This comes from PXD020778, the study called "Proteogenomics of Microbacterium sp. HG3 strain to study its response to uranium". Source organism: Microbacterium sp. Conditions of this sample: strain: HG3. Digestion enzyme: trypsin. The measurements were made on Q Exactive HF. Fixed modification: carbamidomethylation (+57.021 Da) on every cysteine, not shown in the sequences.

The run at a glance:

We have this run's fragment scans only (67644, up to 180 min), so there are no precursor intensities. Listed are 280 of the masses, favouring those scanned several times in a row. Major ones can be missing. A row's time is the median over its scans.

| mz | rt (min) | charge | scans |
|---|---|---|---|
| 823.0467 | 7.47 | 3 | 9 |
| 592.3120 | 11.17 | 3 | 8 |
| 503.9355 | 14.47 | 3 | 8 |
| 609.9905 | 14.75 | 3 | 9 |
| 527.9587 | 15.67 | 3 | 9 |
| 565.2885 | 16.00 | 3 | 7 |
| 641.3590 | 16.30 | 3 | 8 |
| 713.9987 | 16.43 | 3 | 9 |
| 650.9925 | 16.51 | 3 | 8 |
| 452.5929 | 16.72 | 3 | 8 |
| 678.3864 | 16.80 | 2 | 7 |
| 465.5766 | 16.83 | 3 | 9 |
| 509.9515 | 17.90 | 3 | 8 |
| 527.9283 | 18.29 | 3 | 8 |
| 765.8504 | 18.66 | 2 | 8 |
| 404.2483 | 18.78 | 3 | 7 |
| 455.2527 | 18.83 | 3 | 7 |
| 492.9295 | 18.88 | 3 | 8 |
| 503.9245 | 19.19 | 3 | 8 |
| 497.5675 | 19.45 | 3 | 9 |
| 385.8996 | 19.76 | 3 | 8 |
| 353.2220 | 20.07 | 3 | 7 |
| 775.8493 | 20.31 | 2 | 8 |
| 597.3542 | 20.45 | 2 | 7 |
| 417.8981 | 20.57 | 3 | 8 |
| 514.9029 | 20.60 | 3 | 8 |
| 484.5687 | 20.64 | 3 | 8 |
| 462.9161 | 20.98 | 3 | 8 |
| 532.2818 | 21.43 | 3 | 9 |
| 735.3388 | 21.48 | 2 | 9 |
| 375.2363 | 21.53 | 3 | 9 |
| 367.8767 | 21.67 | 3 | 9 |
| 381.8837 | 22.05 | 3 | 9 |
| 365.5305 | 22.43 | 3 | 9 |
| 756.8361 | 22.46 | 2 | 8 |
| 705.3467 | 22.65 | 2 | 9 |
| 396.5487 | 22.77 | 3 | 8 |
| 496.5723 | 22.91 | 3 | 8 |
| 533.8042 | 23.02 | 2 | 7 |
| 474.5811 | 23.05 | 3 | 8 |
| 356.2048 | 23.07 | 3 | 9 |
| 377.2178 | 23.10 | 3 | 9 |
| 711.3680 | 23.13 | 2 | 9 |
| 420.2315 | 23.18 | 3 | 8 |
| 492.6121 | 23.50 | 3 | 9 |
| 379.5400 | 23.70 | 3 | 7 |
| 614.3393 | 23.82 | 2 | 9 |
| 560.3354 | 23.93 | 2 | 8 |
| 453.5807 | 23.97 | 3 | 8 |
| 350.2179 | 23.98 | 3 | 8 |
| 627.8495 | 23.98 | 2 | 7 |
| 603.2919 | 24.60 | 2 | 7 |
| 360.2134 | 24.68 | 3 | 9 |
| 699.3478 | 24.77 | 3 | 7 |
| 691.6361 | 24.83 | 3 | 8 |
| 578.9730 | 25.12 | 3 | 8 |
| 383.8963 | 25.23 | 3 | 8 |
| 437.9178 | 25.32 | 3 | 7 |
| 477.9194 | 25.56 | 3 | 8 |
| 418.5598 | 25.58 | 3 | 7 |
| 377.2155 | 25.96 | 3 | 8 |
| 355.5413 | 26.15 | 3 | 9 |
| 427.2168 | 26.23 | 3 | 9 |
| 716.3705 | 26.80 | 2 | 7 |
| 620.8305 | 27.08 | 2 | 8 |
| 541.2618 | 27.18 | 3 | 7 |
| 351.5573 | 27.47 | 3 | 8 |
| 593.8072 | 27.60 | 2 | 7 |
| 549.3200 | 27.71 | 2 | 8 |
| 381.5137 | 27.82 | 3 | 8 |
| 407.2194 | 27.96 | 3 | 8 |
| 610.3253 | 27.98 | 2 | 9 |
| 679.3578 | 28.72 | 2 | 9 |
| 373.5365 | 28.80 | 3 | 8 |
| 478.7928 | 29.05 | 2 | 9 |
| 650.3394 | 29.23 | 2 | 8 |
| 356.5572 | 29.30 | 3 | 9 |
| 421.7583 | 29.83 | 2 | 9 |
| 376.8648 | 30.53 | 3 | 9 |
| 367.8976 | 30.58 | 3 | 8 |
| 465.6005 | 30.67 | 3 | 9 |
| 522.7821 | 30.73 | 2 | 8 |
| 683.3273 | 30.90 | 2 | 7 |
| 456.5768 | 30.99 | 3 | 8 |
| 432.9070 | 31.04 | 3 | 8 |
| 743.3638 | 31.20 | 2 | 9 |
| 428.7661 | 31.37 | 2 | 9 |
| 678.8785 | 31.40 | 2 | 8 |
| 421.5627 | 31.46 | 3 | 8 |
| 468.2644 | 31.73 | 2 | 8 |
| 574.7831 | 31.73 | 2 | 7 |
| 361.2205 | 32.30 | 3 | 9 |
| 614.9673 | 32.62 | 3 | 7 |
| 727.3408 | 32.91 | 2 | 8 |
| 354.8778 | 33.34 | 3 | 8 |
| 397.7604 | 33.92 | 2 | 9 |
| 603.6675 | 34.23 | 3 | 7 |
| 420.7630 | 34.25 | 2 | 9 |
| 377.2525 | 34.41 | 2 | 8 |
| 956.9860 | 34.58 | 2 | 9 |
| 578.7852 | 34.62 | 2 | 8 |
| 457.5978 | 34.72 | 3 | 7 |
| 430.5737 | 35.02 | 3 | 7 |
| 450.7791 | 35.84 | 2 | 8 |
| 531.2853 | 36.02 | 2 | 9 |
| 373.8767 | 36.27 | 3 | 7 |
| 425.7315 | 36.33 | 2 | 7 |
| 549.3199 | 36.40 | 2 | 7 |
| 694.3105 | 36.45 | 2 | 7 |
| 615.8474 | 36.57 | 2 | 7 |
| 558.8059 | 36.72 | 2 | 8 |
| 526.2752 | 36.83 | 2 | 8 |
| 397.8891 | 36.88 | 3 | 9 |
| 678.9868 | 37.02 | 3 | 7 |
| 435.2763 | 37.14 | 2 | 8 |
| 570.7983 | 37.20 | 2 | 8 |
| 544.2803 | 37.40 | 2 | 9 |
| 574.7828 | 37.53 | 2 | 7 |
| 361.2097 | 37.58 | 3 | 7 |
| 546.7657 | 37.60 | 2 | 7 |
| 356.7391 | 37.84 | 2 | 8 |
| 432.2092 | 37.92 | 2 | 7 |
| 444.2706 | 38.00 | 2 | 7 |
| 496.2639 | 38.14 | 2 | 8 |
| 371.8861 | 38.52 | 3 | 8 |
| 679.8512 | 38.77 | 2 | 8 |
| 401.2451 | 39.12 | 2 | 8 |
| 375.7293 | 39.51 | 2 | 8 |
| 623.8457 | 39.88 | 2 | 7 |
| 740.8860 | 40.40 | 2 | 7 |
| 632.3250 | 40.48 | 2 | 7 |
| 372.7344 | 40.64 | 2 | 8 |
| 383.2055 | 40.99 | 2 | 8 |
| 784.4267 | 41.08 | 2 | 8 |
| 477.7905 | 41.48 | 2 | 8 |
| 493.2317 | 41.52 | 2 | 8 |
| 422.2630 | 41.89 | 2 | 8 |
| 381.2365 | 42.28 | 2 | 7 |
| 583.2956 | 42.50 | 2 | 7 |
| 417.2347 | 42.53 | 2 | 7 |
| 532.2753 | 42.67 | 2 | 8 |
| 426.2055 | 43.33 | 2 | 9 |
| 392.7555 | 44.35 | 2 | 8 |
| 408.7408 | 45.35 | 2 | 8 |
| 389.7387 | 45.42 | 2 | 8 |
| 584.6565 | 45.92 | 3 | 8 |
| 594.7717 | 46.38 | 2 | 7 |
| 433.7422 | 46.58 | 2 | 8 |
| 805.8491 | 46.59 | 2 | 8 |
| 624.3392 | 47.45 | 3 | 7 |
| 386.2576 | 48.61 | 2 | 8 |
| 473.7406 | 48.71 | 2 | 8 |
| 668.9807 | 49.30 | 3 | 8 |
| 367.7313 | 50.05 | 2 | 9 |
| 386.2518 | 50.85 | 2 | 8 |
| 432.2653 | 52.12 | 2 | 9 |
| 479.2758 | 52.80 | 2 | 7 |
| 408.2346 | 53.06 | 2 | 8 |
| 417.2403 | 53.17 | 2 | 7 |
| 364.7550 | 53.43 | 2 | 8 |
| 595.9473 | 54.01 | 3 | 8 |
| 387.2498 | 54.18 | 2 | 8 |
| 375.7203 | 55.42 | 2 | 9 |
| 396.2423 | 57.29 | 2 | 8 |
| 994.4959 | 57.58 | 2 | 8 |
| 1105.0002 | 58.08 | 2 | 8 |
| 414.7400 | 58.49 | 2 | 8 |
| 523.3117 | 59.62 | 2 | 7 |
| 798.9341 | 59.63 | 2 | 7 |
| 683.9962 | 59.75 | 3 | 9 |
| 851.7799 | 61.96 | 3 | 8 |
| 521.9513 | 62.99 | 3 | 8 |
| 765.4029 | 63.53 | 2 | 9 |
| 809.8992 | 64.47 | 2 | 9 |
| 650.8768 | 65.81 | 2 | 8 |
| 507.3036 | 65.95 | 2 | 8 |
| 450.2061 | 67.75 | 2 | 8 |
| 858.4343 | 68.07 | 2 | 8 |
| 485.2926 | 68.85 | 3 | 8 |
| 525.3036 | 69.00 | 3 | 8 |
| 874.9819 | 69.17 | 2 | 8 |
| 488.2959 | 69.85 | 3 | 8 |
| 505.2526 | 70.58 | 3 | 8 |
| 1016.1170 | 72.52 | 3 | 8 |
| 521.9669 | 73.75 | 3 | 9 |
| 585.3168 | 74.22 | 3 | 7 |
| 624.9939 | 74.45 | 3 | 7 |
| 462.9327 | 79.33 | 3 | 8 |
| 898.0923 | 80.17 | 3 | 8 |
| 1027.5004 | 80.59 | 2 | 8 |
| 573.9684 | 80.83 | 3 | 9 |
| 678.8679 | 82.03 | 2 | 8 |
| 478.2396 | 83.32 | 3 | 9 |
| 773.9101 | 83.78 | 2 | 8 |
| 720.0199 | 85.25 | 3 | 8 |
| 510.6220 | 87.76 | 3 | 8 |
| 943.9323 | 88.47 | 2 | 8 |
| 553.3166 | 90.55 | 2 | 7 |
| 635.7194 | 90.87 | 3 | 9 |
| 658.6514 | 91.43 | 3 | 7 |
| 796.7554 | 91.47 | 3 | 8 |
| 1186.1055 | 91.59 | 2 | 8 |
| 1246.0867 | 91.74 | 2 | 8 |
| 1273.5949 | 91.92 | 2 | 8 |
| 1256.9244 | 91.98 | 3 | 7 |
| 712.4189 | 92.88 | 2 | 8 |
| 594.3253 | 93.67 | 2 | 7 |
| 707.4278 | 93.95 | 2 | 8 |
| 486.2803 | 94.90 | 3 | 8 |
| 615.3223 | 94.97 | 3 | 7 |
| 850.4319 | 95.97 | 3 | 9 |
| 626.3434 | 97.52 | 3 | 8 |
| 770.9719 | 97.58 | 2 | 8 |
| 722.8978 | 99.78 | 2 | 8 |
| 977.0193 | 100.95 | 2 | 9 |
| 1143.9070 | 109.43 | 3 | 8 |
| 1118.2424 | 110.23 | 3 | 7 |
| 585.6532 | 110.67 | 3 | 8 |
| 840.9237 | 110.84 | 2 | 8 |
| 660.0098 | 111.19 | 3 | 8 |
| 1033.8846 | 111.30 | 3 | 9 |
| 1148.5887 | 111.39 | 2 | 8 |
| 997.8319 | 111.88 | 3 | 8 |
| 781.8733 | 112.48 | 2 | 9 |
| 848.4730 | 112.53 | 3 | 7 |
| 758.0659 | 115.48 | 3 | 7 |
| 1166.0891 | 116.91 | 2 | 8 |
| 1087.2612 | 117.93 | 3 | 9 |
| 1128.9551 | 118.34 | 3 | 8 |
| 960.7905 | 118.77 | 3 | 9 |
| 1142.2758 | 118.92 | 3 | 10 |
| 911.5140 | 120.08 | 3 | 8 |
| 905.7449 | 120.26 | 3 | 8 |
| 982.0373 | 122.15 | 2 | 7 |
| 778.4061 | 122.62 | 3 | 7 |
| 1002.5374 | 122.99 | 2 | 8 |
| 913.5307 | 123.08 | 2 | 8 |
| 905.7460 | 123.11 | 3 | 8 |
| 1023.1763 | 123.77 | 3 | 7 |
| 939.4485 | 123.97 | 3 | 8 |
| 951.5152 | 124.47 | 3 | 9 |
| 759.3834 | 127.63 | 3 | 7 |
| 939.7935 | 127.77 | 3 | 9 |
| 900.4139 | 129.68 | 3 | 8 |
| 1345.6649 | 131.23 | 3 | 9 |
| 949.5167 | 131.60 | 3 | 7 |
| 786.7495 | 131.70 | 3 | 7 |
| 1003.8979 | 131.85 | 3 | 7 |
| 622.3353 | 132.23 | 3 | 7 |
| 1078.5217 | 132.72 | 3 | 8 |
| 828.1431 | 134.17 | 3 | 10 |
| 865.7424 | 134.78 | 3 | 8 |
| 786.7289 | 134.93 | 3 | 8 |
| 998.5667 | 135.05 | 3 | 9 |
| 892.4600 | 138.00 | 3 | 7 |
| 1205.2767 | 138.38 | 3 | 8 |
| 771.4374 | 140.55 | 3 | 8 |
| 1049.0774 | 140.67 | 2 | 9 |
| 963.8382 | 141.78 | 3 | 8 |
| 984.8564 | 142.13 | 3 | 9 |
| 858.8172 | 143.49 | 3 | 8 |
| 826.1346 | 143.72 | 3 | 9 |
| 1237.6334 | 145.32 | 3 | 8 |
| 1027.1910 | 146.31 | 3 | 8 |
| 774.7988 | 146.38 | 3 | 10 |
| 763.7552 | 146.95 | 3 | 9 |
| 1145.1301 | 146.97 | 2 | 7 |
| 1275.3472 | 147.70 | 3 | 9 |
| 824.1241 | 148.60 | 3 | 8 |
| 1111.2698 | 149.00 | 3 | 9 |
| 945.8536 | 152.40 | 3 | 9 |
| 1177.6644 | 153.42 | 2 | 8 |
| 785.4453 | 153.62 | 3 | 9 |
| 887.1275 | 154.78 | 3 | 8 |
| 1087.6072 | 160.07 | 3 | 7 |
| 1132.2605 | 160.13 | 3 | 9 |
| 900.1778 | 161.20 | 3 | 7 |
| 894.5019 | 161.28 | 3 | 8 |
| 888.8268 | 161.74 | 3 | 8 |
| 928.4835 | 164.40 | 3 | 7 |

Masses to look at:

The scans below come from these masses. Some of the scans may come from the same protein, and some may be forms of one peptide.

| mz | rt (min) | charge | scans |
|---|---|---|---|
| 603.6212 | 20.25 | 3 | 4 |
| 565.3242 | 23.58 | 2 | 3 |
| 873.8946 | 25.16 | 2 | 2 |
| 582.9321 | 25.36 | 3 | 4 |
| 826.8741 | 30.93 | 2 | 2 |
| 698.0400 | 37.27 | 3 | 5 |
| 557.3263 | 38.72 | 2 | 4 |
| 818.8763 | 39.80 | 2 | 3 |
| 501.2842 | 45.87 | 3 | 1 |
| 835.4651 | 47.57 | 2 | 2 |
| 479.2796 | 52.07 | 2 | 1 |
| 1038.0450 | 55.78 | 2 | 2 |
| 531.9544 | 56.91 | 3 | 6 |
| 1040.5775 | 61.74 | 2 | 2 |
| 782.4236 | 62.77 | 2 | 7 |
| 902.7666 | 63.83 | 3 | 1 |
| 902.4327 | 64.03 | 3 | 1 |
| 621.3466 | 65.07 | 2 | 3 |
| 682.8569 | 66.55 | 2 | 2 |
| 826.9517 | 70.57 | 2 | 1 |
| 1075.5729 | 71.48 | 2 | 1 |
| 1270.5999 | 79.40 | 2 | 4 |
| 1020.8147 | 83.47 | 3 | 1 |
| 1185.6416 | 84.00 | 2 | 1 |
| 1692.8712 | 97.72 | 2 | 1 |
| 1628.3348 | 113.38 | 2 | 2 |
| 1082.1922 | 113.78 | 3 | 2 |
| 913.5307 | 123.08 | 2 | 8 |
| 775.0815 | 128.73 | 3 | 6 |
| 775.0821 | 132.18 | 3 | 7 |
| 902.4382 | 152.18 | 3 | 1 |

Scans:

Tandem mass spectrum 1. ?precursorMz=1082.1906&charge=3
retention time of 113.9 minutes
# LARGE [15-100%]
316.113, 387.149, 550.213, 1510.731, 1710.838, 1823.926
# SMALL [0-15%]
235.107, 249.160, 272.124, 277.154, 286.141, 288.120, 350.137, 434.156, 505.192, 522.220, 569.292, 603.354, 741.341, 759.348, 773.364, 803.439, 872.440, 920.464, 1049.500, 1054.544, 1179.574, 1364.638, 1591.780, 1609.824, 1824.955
Likeliest peptide: DAEAYLGDTVTDAVITVPAYFNDAERQATK
How sure: highly likely
Not ruled out: -
Marked peaks: 1510.731 y13, 316.113 b3, 387.149 b4, 550.213 b5, 1823.926 y16, 1710.838 y15, 235.107 int. AY, 288.120 a3, 272.124 int. AEA, 803.439 y7, 1591.780 y14-H2O, 522.220 a5, 1179.574 y10, 249.160 int. YL-CO, 603.354 y5, 277.154 int. YL, 286.141 int. LGD

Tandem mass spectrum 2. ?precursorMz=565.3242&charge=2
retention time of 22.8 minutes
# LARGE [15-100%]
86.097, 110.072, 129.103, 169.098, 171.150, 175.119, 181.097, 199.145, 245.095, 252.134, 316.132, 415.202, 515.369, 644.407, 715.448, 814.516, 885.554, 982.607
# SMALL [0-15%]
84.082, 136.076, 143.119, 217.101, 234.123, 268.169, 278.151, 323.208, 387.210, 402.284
Likeliest peptide: M[Oxidation]PAVAELVKR
How sure: almost certain
Not ruled out: -
Marked peaks: 715.448 y6, 814.516 y7, 175.119 y1, 245.095 b2, 885.554 y8, 181.097 b2-CH4SO, 316.132 b3, 644.407 y5, 86.097 Imm-L/I, 982.607 y9, 252.134 b3-CH4SO, 415.202 b4, 515.369 y4, 169.098 int. PA, 217.101 a2, 387.210 a4, 402.284 y3, 84.082 Imm-K-NH3

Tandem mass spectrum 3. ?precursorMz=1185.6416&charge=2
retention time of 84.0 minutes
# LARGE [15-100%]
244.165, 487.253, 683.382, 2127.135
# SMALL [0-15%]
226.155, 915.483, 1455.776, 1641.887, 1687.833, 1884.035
Likeliest peptide: ARAVGIDLGTTN[Deamidated]SVVSVLEGGEPK
How sure: about even
Not ruled out: ARAVGIDLGTTNSVVSVLEGGEPK picked at isotope +1, less likely
Marked peaks for the first candidate: 244.165 y2, 2127.135 b22, 683.382 b7, 487.253 y5, 226.155 y2-H2O, 1455.776 b15, 1641.887 b17, 1884.035 b19, 915.483 y9

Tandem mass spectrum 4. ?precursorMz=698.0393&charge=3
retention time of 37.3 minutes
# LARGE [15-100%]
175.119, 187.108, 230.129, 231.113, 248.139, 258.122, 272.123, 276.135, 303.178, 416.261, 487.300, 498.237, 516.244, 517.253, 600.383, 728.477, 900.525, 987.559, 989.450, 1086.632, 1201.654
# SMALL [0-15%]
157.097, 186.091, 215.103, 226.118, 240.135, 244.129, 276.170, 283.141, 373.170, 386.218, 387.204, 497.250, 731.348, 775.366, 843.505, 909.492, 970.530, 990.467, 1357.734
Likeliest peptide: QFKETTGVDVSGDKIALQR
How sure: almost certain
Not ruled out: -
Marked peaks: 987.559 y9, 487.300 y4, 600.383 y5, 248.139 a2, 900.525 y8, 175.119 y1, 258.122 b2-H2O, 728.477 y6, 1201.654 y11, 516.244 b4-NH3, 1086.632 y10, 187.108 int. VS, 989.450 b9-NH3, 416.261 y3, 303.178 y2, 272.123 int. GVD, 276.135 b2, 843.505 y7, 386.218 b3-H2O, 373.170 int. TGVD, 215.103 int. VD, 244.129 int. DK, 1357.734 y13, 157.097 int. GV, 387.204 b3-NH3, 276.170 int. FK, 970.530 y9-NH3, 775.366 b7-NH3

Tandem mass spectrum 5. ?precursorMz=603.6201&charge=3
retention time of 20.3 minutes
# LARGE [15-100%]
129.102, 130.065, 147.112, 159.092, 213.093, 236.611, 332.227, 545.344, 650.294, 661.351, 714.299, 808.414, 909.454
Likeliest peptide: RHM[Oxidation]GTDWTFDVDGKK
How sure: highly likely
Not ruled out: -
Marked peaks: 129.102 y1-H2O, 159.092 Imm-W, 714.299 b6, 808.414 y7, 661.351 y6, 909.454 y8, 147.112 y1, 650.294 b6-CH4SO, 332.227 y3

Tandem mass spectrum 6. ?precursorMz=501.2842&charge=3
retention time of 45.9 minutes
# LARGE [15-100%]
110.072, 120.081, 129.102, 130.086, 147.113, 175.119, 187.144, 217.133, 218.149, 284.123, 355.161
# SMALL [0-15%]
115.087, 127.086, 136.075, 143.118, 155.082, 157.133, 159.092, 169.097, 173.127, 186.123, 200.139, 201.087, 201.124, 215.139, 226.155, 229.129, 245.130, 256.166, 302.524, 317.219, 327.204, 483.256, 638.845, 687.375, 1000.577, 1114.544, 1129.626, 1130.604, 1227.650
Likeliest peptide: KPFEDVIREAGIK
How sure: almost certain
Not ruled out: -
Marked peaks: 129.102 y1-H2O, 147.113 y1, 130.086 y1-NH3, 120.081 Imm-F, 1129.626 y10, 1000.577 y9, 317.219 y3, 687.375 y12²⁺, 638.845 y11²⁺, 226.155 b2

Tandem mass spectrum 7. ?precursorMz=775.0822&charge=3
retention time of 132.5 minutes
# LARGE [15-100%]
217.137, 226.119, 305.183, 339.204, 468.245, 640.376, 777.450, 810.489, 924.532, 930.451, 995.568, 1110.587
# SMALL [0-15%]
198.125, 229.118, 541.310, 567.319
Likeliest peptide: GIPQIEVTFDIDANGIVHVSAK
How sure: highly likely
Not ruled out: -
Marked peaks: 339.204 int. IPQ, 640.376 y6, 1110.587 y11, 305.183 y3, 924.532 y9, 995.568 y10, 468.245 int. PQIE, 810.489 y8, 567.319 int. PQIEV, 541.310 y5

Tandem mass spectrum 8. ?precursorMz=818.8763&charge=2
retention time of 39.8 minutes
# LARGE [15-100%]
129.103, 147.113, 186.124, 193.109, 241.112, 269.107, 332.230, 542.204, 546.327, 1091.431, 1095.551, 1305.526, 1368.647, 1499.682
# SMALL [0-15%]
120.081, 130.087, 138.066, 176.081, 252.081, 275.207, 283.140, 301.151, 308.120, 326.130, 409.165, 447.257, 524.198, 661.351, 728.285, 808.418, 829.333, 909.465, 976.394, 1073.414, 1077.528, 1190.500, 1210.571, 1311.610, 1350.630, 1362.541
Against scan 5, the neutral mass is about 172.10 Da lighter. The peaks in common include that scan's y1, y3, y6, y7 and y8. Moved by the same mass: that scan's b6 to 542.204 (b5 here).
Likeliest peptide: HMGTDWTFDVDGKK
How sure: almost certain
Not ruled out: -
Marked peaks: 269.107 b2, 1368.647 y12, 129.103 y1-H2O, 332.230 y3, 1499.682 y13, 186.124 int. GK, 241.112 a2, 1095.551 y9, 542.204 b5, 1091.431 b9, 546.327 y5, 1305.526 b11, 147.113 y1, 447.257 y4, 130.087 y1-NH3, 909.465 y8, 808.418 y7, 1210.571 y10, 1350.630 y12-H2O, 308.120 b3-H2O, 1190.500 b10, 728.285 b6, 1362.541 b12, 661.351 y6, 829.333 b7, 326.130 b3, 301.151 int. DGK, 409.165 b4-H2O, 275.207 y2, 524.198 b5-H2O, 120.081 Imm-F, 1073.414 b9-H2O, 976.394 b8, 1311.610 y11, 1077.528 y9-H2O

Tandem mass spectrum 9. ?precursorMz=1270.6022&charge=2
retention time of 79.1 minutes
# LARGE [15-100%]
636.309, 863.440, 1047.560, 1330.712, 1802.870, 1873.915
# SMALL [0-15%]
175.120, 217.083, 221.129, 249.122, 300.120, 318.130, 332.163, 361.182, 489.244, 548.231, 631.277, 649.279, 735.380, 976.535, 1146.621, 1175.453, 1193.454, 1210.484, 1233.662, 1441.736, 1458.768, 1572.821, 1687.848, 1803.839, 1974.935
Likeliest peptide: SETFTTADDNQPSVAIQVFQGER
How sure: almost certain
Not ruled out: -
Marked peaks: 1330.712 y12, 1047.560 y9, 863.440 y7, 636.309 y5, 1802.870 y16, 1873.915 y17, 361.182 y3, 735.380 y6, 976.535 y8, 1687.848 y15, 1572.821 y14, 300.120 b3-H2O, 489.244 y4, 1458.768 y13, 1974.935 y18, 175.120 y1, 1210.484 b11, 318.130 b3, 1146.621 y10, 217.083 b2, 1441.736 y13-NH3, 649.279 b6-H2O, 1233.662 y11, 1193.454 b11-NH3, 249.122 int. TF, 548.231 b5-H2O, 221.129 int. TF-CO

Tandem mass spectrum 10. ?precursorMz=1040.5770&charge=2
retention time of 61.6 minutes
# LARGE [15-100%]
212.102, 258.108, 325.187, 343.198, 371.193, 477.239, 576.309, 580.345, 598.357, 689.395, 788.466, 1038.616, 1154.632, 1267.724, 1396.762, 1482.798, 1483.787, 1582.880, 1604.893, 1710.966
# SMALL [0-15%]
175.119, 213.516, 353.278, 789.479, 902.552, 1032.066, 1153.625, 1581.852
Likeliest peptide: EAGIKVSEIDHIVLVGGSTR
How sure: almost certain
Not ruled out: -
Marked peaks: 477.239 y5, 258.108 b3, 1482.798 y14, 1038.616 y10, 598.357 b6, 371.193 b4, 343.198 a4, 788.466 y8, 689.395 y7, 580.345 b6-H2O, 576.309 y6, 1153.625 y11, 1581.852 y15, 1032.066 p-NH3²⁺, 175.119 y1

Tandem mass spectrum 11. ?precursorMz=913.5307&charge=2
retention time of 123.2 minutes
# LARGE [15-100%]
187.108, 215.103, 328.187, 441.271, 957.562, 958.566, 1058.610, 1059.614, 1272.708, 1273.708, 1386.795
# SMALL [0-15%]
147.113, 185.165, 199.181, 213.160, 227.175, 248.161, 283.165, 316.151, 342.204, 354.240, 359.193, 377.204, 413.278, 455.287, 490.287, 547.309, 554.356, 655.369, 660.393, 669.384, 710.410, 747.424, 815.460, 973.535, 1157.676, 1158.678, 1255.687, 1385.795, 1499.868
Likeliest peptide: DVLLIDVTPLSLGIETK
How sure: almost certain
Not ruled out: -
Marked peaks: 328.187 b3, 215.103 b2, 441.271 b4, 958.566 y9 13C, 957.562 y9, 1059.614 y10 13C, 187.108 a2, 1272.708 y12, 1058.610 y10, 547.309 y5, 227.175 int. LL, 1385.795 y13, 199.181 int. LL-CO, 747.424 y7, 342.204 int. LID, 213.160 int. VL, 455.287 int. LLID, 1157.676 y11, 660.393 y6, 359.193 y3-H2O, 413.278 a4, 248.161 y2, 554.356 b5, 377.204 y3, 669.384 b6, 316.151 int. DVT, 490.287 y4, 147.113 y1, 1255.687 y12-NH3, 185.165 int. VL-CO

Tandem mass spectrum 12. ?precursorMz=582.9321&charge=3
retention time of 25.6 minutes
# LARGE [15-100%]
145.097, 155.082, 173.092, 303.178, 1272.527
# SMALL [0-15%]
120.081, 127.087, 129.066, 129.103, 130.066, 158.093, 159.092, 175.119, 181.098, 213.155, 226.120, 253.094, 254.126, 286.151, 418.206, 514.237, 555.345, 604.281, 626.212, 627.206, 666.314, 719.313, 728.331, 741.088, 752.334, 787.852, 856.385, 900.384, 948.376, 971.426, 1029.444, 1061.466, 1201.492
Likeliest peptide: ATAGDNRLGGDDWDQR
How sure: almost certain
Not ruled out: -
Marked peaks: 303.178 y2, 145.097 a2, 155.082 b2-H2O, 173.092 b2, 604.281 y4, 175.119 y1, 226.120 b3-H2O, 787.852 y14²⁺, 159.092 Imm-W, 719.313 y5, 286.151 y2-NH3, 752.334 y13²⁺, 666.314 y11²⁺, 1061.466 y9, 948.376 y8, 129.066 int. AG, 418.206 y3, 158.093 y1-NH3

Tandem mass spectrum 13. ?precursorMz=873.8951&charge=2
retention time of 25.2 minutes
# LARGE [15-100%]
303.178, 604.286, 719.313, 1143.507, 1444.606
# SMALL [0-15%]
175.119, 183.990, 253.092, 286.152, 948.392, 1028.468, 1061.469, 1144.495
The same neutral mass as scan 12, at another charge and at about the same time. The peaks in common include scan 12's y1, y2, y4, y5, y8 and y9.
Likeliest peptide: ATAGDNRLGGDDWDQR
How sure: highly likely
Not ruled out: -
Marked peaks: 303.178 y2, 1444.606 b14, 1143.507 b12, 719.313 y5, 604.286 y4, 175.119 y1, 286.152 y2-NH3, 948.392 y8, 1061.469 y9

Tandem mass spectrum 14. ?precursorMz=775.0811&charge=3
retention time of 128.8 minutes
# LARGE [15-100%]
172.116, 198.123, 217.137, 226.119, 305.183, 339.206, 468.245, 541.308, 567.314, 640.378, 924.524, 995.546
Same precursor as scan 7, but 4 min earlier. The peaks in common include that scan's y3, y5, y6, y9 and y10.
Likeliest peptide: GIPQIEVTFDIDANGIVHVSAK
How sure: about even
Not ruled out: -
Marked peaks: 640.378 y6, 924.524 y9, 305.183 y3, 468.245 int. PQIE, 567.314 int. PQIEV, 541.308 y5, 995.546 y10

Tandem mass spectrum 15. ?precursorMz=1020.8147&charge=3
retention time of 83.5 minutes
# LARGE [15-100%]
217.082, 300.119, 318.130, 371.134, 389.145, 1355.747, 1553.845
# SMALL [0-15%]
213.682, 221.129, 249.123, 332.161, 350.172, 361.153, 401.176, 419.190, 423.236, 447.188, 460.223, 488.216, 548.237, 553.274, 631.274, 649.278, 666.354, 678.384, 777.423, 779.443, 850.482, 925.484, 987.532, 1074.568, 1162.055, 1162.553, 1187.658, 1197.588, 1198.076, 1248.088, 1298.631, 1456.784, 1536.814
Likeliest peptide: SETFTTADDN[Deamidated]QPSVAIQVFQGERDFTR
How sure: about even
Not ruled out: SETFTTADDNQ[Deamidated]PSVAIQVFQGERDFTR, less likely
Marked peaks for the first candidate: 300.119 b3-H2O, 217.082 b2, 318.130 b3, 447.188 b4-H2O, 423.236 y3, 332.161 int. TFT-H2O, 1248.088 y22²⁺, 350.172 int. TFT, 548.237 b5-H2O, 925.484 y16²⁺, 649.278 b6-H2O, 1162.055 y20²⁺, 401.176 int. ERD, 1298.631 y23²⁺

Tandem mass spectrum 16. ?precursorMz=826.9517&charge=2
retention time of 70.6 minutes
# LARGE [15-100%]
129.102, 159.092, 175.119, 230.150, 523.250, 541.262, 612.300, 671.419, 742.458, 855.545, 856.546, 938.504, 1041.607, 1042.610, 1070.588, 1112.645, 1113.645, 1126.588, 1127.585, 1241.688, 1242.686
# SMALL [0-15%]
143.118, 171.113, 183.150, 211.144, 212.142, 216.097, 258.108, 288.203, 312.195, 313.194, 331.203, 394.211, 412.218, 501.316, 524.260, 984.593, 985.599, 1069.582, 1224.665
Likeliest peptide: [Gln->pyro-Glu]-QATKEAGEIAGLNVLR
How sure: almost certain
Not ruled out: -
Marked peaks: 1112.645 y11, 1041.607 y10, 541.262 b5, 175.119 y1, 742.458 y7, 856.546 y8 13C, 855.545 y8, 523.250 b5-H2O, 671.419 y6, 1241.688 y12, 612.300 b6, 394.211 b4-H2O, 412.218 b4, 258.108 int. EAG, 984.593 y9, 288.203 y2, 501.316 y4, 1224.665 y12-NH3

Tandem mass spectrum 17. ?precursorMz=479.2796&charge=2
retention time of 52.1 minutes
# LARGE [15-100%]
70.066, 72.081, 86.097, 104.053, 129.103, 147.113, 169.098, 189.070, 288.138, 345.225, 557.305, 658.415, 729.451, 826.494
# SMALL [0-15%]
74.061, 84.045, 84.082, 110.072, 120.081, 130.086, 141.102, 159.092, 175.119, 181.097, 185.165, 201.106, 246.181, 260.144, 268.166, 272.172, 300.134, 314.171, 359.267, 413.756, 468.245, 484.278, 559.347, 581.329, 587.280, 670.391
Likeliest peptide: MPAVAELVK
How sure: highly likely
Not ruled out: -
Marked peaks: 104.053 Imm-M, 70.066 Imm-P, 86.097 Imm-L/I, 72.081 Imm-V, 729.451 y7, 169.098 int. PA, 147.113 y1, 129.103 y1-H2O, 658.415 y6, 141.102 int. PA-CO, 559.347 y5, 581.329 int. PAVAEL, 468.245 int. PAVAE, 130.086 y1-NH3, 201.106 a2, 268.166 int. PAV, 300.134 b3, 359.267 y3, 246.181 y2, 84.082 Imm-K-NH3, 413.756 y8²⁺, 84.045 Imm-E-H2O, 314.171 int. AEL

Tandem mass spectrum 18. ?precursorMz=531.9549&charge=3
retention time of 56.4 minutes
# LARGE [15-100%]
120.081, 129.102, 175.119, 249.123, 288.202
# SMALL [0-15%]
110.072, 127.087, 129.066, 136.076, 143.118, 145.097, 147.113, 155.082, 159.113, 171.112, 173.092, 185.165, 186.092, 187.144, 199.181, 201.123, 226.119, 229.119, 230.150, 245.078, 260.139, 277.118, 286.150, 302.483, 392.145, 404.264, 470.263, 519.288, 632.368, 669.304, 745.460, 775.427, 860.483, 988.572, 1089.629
Likeliest peptide: FEDLTKDLLDRTK
How sure: almost certain
Not ruled out: -
Marked peaks: 120.081 Imm-F, 249.123 a2, 129.102 y1-H2O, 860.483 y7, 201.123 int. DL-CO, 632.368 y5, 277.118 b2, 519.288 y4, 745.460 y6, 229.119 int. DL, 404.264 y3, 230.150 y2-H2O, 245.078 int. ED, 988.572 y8, 147.113 y1, 392.145 b3, 1089.629 y9

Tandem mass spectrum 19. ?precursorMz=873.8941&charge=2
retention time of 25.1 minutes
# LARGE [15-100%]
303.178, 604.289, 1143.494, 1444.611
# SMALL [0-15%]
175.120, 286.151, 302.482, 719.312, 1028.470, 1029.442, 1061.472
Same neutral mass as scan 12, in a different charge state. The peaks in common include that scan's y1, y2, y4, y5 and y9.
Likeliest peptide: ATAGDNRLGGDDWDQR
How sure: highly likely
Not ruled out: -
Marked peaks: 303.178 y2, 1444.611 b14, 1143.494 b12, 604.289 y4, 175.120 y1, 1028.470 b11, 719.312 y5, 1061.472 y9, 286.151 y2-NH3

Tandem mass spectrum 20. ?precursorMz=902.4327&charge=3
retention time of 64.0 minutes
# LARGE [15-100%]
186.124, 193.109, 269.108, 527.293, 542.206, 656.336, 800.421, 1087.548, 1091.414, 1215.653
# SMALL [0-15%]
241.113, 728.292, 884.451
Against scan 8, this peptide measures about 1068.54 Da heavier. Shared peaks include that scan's b2, b5, b6 and b9. Shifted by that mass: scan 8's y1 to 1215.653 (y10 here).
Likeliest peptide: HMGTDWTFDVDGKKWTPQEISAR
How sure: highly likely
Not ruled out: -
Marked peaks: 269.108 b2, 1087.548 y9, 800.421 y7, 186.124 int. GK, 1091.414 b9, 542.206 b5, 1215.653 y10, 241.113 a2, 884.451 y8-NH3, 728.292 b6

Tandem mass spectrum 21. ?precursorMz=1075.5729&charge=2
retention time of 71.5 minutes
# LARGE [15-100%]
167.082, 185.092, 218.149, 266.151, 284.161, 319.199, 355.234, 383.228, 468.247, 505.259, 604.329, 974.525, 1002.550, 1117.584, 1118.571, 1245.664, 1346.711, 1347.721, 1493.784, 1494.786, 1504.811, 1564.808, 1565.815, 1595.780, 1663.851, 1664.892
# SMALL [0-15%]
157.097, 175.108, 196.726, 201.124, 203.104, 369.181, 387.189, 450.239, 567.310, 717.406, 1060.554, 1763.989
Likeliest peptide: TTPSVVAFTKDGEVLVGETAK picked at isotope +1
How sure: almost certain
Not ruled out: -
Marked peaks: 1565.815 y15 13C, 505.259 y5, 1347.721 y13 13C, 266.151 int. PSV-H2O, 1494.786 y14 13C, 284.161 int. PSV, 185.092 b2-H2O, 1346.711 y13, 1493.784 y14, 319.199 y3, 1564.808 y15, 383.228 int. PSVV, 1117.584 y11, 218.149 y2, 1002.550 y10, 1245.664 y12, 604.329 y6, 468.247 b5-H2O, 203.104 b2, 567.310 b6-H2O, 717.406 y7, 369.181 b4-H2O, 387.189 b4, 201.124 y2-NH3, 157.097 int. VG, 175.108 a2

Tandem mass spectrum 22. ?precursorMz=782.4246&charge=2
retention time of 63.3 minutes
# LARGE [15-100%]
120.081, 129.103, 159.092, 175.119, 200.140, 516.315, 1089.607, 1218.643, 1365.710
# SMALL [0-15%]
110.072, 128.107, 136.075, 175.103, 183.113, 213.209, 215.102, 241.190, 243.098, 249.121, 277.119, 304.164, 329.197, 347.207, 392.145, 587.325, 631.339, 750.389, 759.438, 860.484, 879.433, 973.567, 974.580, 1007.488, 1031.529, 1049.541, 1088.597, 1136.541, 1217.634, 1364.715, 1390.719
Likeliest peptide: AKFEDLTKDLLDR
How sure: almost certain
Not ruled out: -
Marked peaks: 175.119 y1, 200.140 b2, 516.315 y4, 120.081 Imm-F, 860.484 y7, 347.207 b3, 1088.597 y9, 631.339 y5, 759.438 y6, 392.145 int. FED, 1217.634 y10, 973.567 y8, 1364.715 y11, 329.197 b3-H2O, 183.113 b2-NH3

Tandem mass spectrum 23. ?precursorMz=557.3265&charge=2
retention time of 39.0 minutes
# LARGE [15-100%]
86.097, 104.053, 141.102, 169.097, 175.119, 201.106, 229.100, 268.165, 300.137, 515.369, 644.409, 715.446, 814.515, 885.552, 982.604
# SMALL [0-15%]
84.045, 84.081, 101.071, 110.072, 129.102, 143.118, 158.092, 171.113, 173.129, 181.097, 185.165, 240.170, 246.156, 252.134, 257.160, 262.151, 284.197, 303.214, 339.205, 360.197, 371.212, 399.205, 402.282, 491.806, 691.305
Compared with scan 2, the neutral mass is about 16.00 Da lighter. The peaks in common include that scan's y1, y3, y4, y5, y6, y7, y8 and y9. Moved by the same mass: scan 2's b2 to 229.100, b3 to 300.137, b4 to 399.205.
Likeliest peptide: MPAVAELVKR
How sure: almost certain
Not ruled out: -
Marked peaks: 715.446 y6, 104.053 Imm-M, 885.552 y8, 300.137 b3, 814.515 y7, 175.119 y1, 169.097 int. PA, 982.604 y9, 268.165 int. PAV, 86.097 Imm-L/I, 644.409 y5, 201.106 a2, 141.102 int. PA-CO, 229.100 b2, 515.369 y4, 491.806 y9²⁺, 399.205 b4, 371.212 a4, 339.205 int. PAVA, 143.118 int. AV-CO, 171.113 int. AV, 402.282 y3, 84.081 Imm-K-NH3, 303.214 y2, 84.045 Imm-E-H2O, 158.092 y1-NH3

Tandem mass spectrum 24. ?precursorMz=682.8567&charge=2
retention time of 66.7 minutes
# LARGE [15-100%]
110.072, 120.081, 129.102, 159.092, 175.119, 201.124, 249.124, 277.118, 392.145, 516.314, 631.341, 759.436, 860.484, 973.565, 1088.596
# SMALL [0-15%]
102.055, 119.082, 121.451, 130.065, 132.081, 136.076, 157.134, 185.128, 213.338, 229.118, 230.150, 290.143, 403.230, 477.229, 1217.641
Relative to scan 22, this peptide measures about 199.14 Da lighter. The peaks in common include scan 22's y1, y4, y5, y6, y7, y8, y9 and y10.
Likeliest peptide: FEDLTKDLLDR
How sure: almost certain
Not ruled out: -
Marked peaks: 120.081 Imm-F, 175.119 y1, 392.145 b3, 860.484 y7, 249.124 a2, 1088.596 y9, 277.118 b2, 631.341 y5, 759.436 y6, 516.314 y4, 201.124 int. DL-CO, 973.565 y8, 229.118 int. DL, 102.055 Imm-E, 230.150 int. TK, 1217.641 y10, 290.143 y2, 403.230 y3

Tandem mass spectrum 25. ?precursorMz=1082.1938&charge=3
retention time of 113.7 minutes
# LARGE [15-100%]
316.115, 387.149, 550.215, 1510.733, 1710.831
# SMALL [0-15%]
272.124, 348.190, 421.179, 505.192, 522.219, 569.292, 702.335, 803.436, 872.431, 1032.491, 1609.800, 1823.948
Same precursor as scan 1 and at about the same time. The peaks in common include that scan's b3, b4, b5, y7, y13, y15 and y16.
Likeliest peptide: DAEAYLGDTVTDAVITVPAYFNDAERQATK
How sure: highly likely
Not ruled out: -
Marked peaks: 1510.733 y13, 387.149 b4, 316.115 b3, 550.215 b5, 1710.831 y15, 272.124 int. AEA, 1823.948 y16, 1609.800 y14, 522.219 a5, 348.190 int. AYL, 1032.491 y9, 803.436 y7

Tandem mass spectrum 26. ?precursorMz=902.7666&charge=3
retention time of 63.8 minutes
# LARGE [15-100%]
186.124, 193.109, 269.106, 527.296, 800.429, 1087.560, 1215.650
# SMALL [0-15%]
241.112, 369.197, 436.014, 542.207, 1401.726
Likeliest peptide: HMGTDWTFDVDGKKWTPQEISAR picked at isotope +1
How sure: about even
Not ruled out: -
Marked peaks: 269.106 b2, 800.429 y7, 1087.560 y9, 1215.650 y10, 186.124 int. GK, 542.207 b5, 241.112 a2

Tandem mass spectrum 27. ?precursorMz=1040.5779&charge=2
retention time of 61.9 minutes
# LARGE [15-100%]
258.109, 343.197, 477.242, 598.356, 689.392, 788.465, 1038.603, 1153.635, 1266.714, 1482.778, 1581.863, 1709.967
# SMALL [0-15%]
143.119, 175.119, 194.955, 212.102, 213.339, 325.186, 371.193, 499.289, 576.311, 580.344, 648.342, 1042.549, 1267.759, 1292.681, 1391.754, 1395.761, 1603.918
The same precursor as scan 10 and at about the same time. Shared peaks include that scan's y5, y6, y7, y8, y10, y11, y14 and y15.
Likeliest peptide: EAGIKVSEIDHIVLVGGSTR
How sure: almost certain
Not ruled out: -
Marked peaks: 1482.778 y14, 1038.603 y10, 477.242 y5, 1581.863 y15, 258.109 b3, 788.465 y8, 1153.635 y11, 598.356 b6, 1266.714 y12, 343.197 a4, 689.392 y7, 1709.967 y16, 576.311 y6, 1395.761 y13, 1603.918 b15, 371.193 b4, 580.344 b6-H2O, 1042.549 b10, 1391.754 b13, 1292.681 b12, 175.119 y1, 499.289 b5

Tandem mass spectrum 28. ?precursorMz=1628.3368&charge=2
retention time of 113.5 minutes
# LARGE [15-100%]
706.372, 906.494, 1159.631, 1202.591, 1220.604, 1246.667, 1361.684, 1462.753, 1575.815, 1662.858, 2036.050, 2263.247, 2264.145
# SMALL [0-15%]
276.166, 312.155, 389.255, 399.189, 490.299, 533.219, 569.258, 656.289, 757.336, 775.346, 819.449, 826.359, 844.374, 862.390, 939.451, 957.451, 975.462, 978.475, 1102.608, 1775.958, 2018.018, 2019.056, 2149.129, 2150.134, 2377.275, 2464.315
Likeliest peptide: ELSSSTSTSINLPYLSLTDSGPVSLSETLTR
How sure: about even
Not ruled out: ELSSSTSTSINLPYLSLTDSGPVSLSETITR, about even
Marked peaks for the first candidate: 2036.050 y19, 1246.667 y12, 1662.858 y16, 1462.753 y14, 706.372 y6, 906.494 y8, 1202.591 b12-H2O, 1220.604 b12, 1159.631 y11, 1575.815 y15, 1361.684 y13, 2150.134 y20 13C, 490.299 y4, 1102.608 y10, 1775.958 y17, 276.166 y2, 2019.056 y19-NH3, 2149.129 y20, 975.462 b10-H2O, 819.449 y7, 389.255 y3, 399.189 b4-H2O, 862.390 b9-H2O, 2018.018 y19-H2O, 775.346 b8-H2O, 312.155 b3-H2O

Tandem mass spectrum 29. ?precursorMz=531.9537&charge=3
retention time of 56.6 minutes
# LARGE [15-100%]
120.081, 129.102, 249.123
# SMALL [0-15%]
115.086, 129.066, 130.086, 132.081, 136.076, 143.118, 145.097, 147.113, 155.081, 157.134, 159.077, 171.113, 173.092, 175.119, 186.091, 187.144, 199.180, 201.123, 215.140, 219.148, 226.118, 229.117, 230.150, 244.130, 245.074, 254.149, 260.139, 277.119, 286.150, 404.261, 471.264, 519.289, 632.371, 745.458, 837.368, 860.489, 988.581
Same precursor as scan 18 and at about the same time. Recurring here: scan 18's b2, y1, y3, y4, y5, y6, y7 and y8.
Likeliest peptide: FEDLTKDLLDRTK
How sure: almost certain
Not ruled out: -
Marked peaks: 120.081 Imm-F, 249.123 a2, 129.102 y1-H2O, 860.489 y7, 201.123 int. DL-CO, 277.119 b2, 632.371 y5, 230.150 y2-H2O, 404.261 y3, 229.117 int. DL, 519.289 y4, 745.458 y6, 147.113 y1, 988.581 y8, 215.140 int. LT, 130.086 y1-NH3, 244.130 int. KD, 187.144 int. LT-CO

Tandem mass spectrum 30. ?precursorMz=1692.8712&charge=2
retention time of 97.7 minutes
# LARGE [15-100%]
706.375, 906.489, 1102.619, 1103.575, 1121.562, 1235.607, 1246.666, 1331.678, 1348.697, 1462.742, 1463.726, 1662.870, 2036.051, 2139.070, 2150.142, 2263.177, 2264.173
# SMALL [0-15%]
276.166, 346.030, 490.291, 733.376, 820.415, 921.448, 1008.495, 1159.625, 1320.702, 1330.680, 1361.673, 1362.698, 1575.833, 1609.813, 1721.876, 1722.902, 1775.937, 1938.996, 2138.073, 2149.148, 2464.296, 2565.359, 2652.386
Likeliest peptide: KELSSSTSTSINLPYLSLTDSGPVSLSETLTR picked at isotope +1
How sure: highly likely
Not ruled out: -
Marked peaks: 2036.051 y19, 1246.666 y12, 1348.697 b13, 2264.173 b22-H2O, 1662.870 y16, 1121.562 b11, 1462.742 y14, 1235.607 b12, 706.375 y6, 2139.070 b20 13C, 906.489 y8, 2263.177 y21, 1102.619 y10, 1103.575 b11-H2O, 2150.142 y20 13C, 1463.726 y28²⁺, 1331.678 b13-NH3, 1330.680 b13-H2O, 921.448 b9, 2149.148 y20, 1575.833 y15, 1775.937 y17, 1721.876 b16, 2138.073 b20, 276.166 y2, 733.376 b7, 1361.673 y13, 820.415 b8, 1938.996 y18, 490.291 y4, 1008.495 b10, 1159.625 y11, 1320.702 a13

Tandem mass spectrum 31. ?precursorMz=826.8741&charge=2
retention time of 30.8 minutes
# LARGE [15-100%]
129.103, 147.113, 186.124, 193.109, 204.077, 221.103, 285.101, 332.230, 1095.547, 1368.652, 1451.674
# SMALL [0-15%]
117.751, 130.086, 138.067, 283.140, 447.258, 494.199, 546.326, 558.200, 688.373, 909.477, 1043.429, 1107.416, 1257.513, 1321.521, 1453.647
Against scan 8, the neutral mass is about 16.00 Da heavier. Shared peaks include that scan's y1, y3, y4, y5, y8, y9 and y12. Shifted by that mass: that scan's b2 to 285.101, b5 to 558.200, b9 to 1107.416, b11 to 1321.521.
Likeliest peptide: HM[Oxidation]GTDWTFDVDGKK
How sure: almost certain
Not ruled out: -
Marked peaks: 129.103 y1-H2O, 221.103 b2-CH4SO, 285.101 b2, 1368.652 y12, 332.230 y3, 186.124 int. GK, 147.113 y1, 1095.547 y9, 546.326 y5, 558.200 b5, 447.258 y4, 1321.521 b11, 494.199 b5-CH4SO, 1043.429 b9-CH4SO, 130.086 y1-NH3, 1107.416 b9, 909.477 y8

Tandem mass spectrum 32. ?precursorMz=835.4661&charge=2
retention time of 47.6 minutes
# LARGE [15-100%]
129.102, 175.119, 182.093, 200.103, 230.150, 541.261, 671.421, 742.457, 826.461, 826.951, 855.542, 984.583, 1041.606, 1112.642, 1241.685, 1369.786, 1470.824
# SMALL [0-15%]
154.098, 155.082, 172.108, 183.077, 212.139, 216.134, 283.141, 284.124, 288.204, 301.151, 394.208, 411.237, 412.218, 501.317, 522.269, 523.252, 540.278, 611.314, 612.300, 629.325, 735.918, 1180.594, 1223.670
Against scan 16, this peptide measures about 17.03 Da heavier. Recurring here: that scan's y4, y6, y7, y8, y9, y10, y11 and y12. Shifted by that mass: that scan's b6 to 629.325.
Likeliest peptide: QATKEAGEIAGLNVLR
How sure: almost certain
Not ruled out: -
Marked peaks: 1112.642 y11, 1241.685 y12, 1041.606 y10, 742.457 y7, 855.542 y8, 826.461 p-H2O²⁺, 230.150 int. TK, 671.421 y6, 541.261 b5-NH3, 175.119 y1, 826.951 p-NH3²⁺, 1369.786 y13, 200.103 b2, 1470.824 y14, 182.093 b2-H2O, 984.583 y9, 283.141 b3-H2O, 301.151 b3, 612.300 b6-NH3, 1223.670 y12-H2O, 172.108 a2, 411.237 b4-H2O, 501.317 y4, 212.139 int. TK-H2O, 412.218 b4-NH3, 288.204 y2, 540.278 b5-H2O, 284.124 b3-NH3, 629.325 b6, 735.918 y14²⁺, 183.077 b2-NH3, 611.314 b6-H2O

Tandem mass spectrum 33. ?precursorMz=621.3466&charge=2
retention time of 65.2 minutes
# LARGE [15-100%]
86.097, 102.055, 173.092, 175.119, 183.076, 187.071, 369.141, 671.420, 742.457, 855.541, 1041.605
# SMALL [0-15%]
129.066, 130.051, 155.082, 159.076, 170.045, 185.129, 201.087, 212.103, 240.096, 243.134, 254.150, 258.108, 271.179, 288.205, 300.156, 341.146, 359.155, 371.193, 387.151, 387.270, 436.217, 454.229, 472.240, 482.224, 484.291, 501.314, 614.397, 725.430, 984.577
Relative to scan 32, the neutral mass is about 428.24 Da lighter. The peaks in common include that scan's y1, y2, y4, y6, y7, y8, y9 and y10. Moved by the same mass: that scan's b6 to 201.087 (b2 here).
Likeliest peptide: EAGEIAGLNVLR
How sure: almost certain
Not ruled out: -
Marked peaks: 742.457 y7, 187.071 int. GE, 671.420 y6, 855.541 y8, 369.141 b4-H2O, 102.055 a1, 183.076 b2-H2O, 1041.605 y10, 86.097 Imm-L/I, 173.092 a2, 175.119 y1, 258.108 b3, 387.151 b4, 300.156 int. GEI, 501.314 y4, 201.087 b2, 614.397 y5, 984.577 y9, 288.205 y2, 240.096 b3-H2O, 482.224 b5-H2O, 243.134 int. EI, 129.066 int. AG, 725.430 y7-NH3, 371.193 int. AGEI, 159.076 int. GE-CO, 185.129 int. IA, 271.179 y2-NH3, 359.155 a4, 484.291 y4-NH3, 387.270 y3

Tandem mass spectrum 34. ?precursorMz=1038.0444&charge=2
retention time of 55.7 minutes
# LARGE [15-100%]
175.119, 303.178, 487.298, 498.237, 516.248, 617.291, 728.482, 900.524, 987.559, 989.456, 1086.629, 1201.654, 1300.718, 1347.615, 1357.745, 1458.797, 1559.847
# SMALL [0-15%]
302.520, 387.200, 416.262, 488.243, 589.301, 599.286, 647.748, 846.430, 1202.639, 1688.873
Relative to scan 4, this peptide measures about 17.02 Da lighter. Shared peaks include scan 4's y3, y4, y6, y8, y9, y10, y11 and y13.
Likeliest peptide: [Gln->pyro-Glu]-QFKETTGVDVSGDKIALQR
How sure: almost certain
Not ruled out: -
Marked peaks: 1201.654 y11, 987.559 y9, 1357.745 y13, 1086.629 y10, 1458.797 y14, 516.248 b4, 728.482 y6, 1559.847 y15, 175.119 y1, 487.298 y4, 989.456 b9, 617.291 b5, 498.237 b4-H2O, 900.524 y8, 303.178 y2, 1300.718 y12, 1347.615 b13, 599.286 b5-H2O, 1688.873 y16, 589.301 a5, 416.262 y3, 387.200 b3

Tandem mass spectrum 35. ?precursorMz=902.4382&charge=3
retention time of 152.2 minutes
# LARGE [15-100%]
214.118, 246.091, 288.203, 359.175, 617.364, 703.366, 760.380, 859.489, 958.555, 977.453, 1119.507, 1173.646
Likeliest peptide: VNSGYDYDTFAADLNTVLETLDLR
How sure: highly likely
Not ruled out: -
Marked peaks: 288.203 y2, 859.489 y7, 1173.646 y10, 617.364 y5, 958.555 y8, 214.118 b2

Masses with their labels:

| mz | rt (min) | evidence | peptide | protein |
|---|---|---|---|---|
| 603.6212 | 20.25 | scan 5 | RHM[Oxidation]GTDWTFDVDGKK | Chaperone protein DnaK (A0A4Y4B644) |
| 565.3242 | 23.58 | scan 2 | M[Oxidation]PAVAELVKR | Chaperone protein DnaK (A0A4Y4B644) |
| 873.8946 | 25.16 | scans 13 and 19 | ATAGDNRLGGDDWDQR | a variant or close relative of Chaperone protein DnaK (A0A4Y4B644) |
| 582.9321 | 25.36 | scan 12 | ATAGDNRLGGDDWDQR | a variant or close relative of Chaperone protein DnaK (A0A4Y4B644) |
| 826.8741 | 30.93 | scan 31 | HM[Oxidation]GTDWTFDVDGKK | Chaperone protein DnaK (A0A4Y4B644) |
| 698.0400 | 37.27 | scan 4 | QFKETTGVDVSGDKIALQR | Chaperone protein DnaK (A0A4Y4B644) |
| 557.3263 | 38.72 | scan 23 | MPAVAELVKR | Chaperone protein DnaK (A0A4Y4B644) |
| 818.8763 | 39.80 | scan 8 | HMGTDWTFDVDGKK | Chaperone protein DnaK (A0A4Y4B644) |
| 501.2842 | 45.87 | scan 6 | KPFEDVIREAGIK | Chaperone protein DnaK (A0A4Y4B644) |
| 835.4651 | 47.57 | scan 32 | QATKEAGEIAGLNVLR | Chaperone protein DnaK (A0A4Y4B644) |
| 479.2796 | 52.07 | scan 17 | MPAVAELVK | Chaperone protein DnaK (A0A4Y4B644) |
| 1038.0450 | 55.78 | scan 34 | [Gln->pyro-Glu]-QFKETTGVDVSGDKIALQR | Chaperone protein DnaK (A0A4Y4B644) |
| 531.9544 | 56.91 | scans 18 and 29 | FEDLTKDLLDRTK | Chaperone protein DnaK (A0A4Y4B644) |
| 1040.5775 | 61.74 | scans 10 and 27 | EAGIKVSEIDHIVLVGGSTR | Chaperone protein DnaK (A0A4Y4B644) |
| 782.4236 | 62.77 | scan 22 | AKFEDLTKDLLDR | Chaperone protein DnaK (A0A4Y4B644) |
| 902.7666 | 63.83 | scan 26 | HMGTDWTFDVDGKKWTPQEISAR picked at isotope +1 (uncertain) | Chaperone protein DnaK (A0A4Y4B644), if the peptide is right |
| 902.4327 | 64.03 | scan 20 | HMGTDWTFDVDGKKWTPQEISAR | Chaperone protein DnaK (A0A4Y4B644) |
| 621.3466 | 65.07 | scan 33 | EAGEIAGLNVLR | Chaperone protein DnaK (A0A4Y4B644) |
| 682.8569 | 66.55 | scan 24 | FEDLTKDLLDR | Chaperone protein DnaK (A0A4Y4B644) |
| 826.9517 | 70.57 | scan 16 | [Gln->pyro-Glu]-QATKEAGEIAGLNVLR | Chaperone protein DnaK (A0A4Y4B644) |
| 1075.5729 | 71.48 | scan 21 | TTPSVVAFTKDGEVLVGETAK picked at isotope +1 | Chaperone protein DnaK (A0A4Y4B644) |
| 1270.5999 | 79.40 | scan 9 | SETFTTADDNQPSVAIQVFQGER | Chaperone protein DnaK (A0A4Y4B644) |
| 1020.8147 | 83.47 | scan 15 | SETFTTADDN[Deamidated]QPSVAIQVFQGERDFTR (uncertain) | Chaperone protein DnaK (A0A4Y4B644), if the peptide is right |
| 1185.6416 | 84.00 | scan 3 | ARAVGIDLGTTN[Deamidated]SVVSVLEGGEPK (uncertain) | Chaperone protein DnaK (A0A4Y4B644), if the peptide is right |
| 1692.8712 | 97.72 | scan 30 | KELSSSTSTSINLPYLSLTDSGPVSLSETLTR picked at isotope +1 | a variant or close relative of Chaperone protein DnaK (A0A4Y4B644) |
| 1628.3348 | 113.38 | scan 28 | ELSSSTSTSINLPYLSLTDSGPVSLSETLTR (I or L uncertain) | a variant or close relative of Chaperone protein DnaK (A0A4Y4B644) |
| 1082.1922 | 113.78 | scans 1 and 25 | DAEAYLGDTVTDAVITVPAYFNDAERQATK | Chaperone protein DnaK (A0A4Y4B644) |
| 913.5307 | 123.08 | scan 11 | DVLLIDVTPLSLGIETK | Chaperone protein DnaK (A0A4Y4B644) |
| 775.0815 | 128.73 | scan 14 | GIPQIEVTFDIDANGIVHVSAK (uncertain) | Chaperone protein DnaK (A0A4Y4B644), if the peptide is right |
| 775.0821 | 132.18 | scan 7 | GIPQIEVTFDIDANGIVHVSAK | Chaperone protein DnaK (A0A4Y4B644) |
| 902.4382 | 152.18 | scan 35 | VNSGYDYDTFAADLNTVLETLDLR | - |

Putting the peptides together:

- Scans 1, 2, 4, 5, 6, 7, 8, 9, 10, 11, 12, 13, 16, 17, 18, 19, 20, 21, 22, 23, 24, 25, 27, 28, 29, 30, 31, 32, 33 and 34: 21 peptides of Chaperone protein DnaK (dnaK_2, A0A4Y4B644, Microbacterium maritypicum) or of its close relatives. Scans 3, 14, 15 and 26 may belong here too.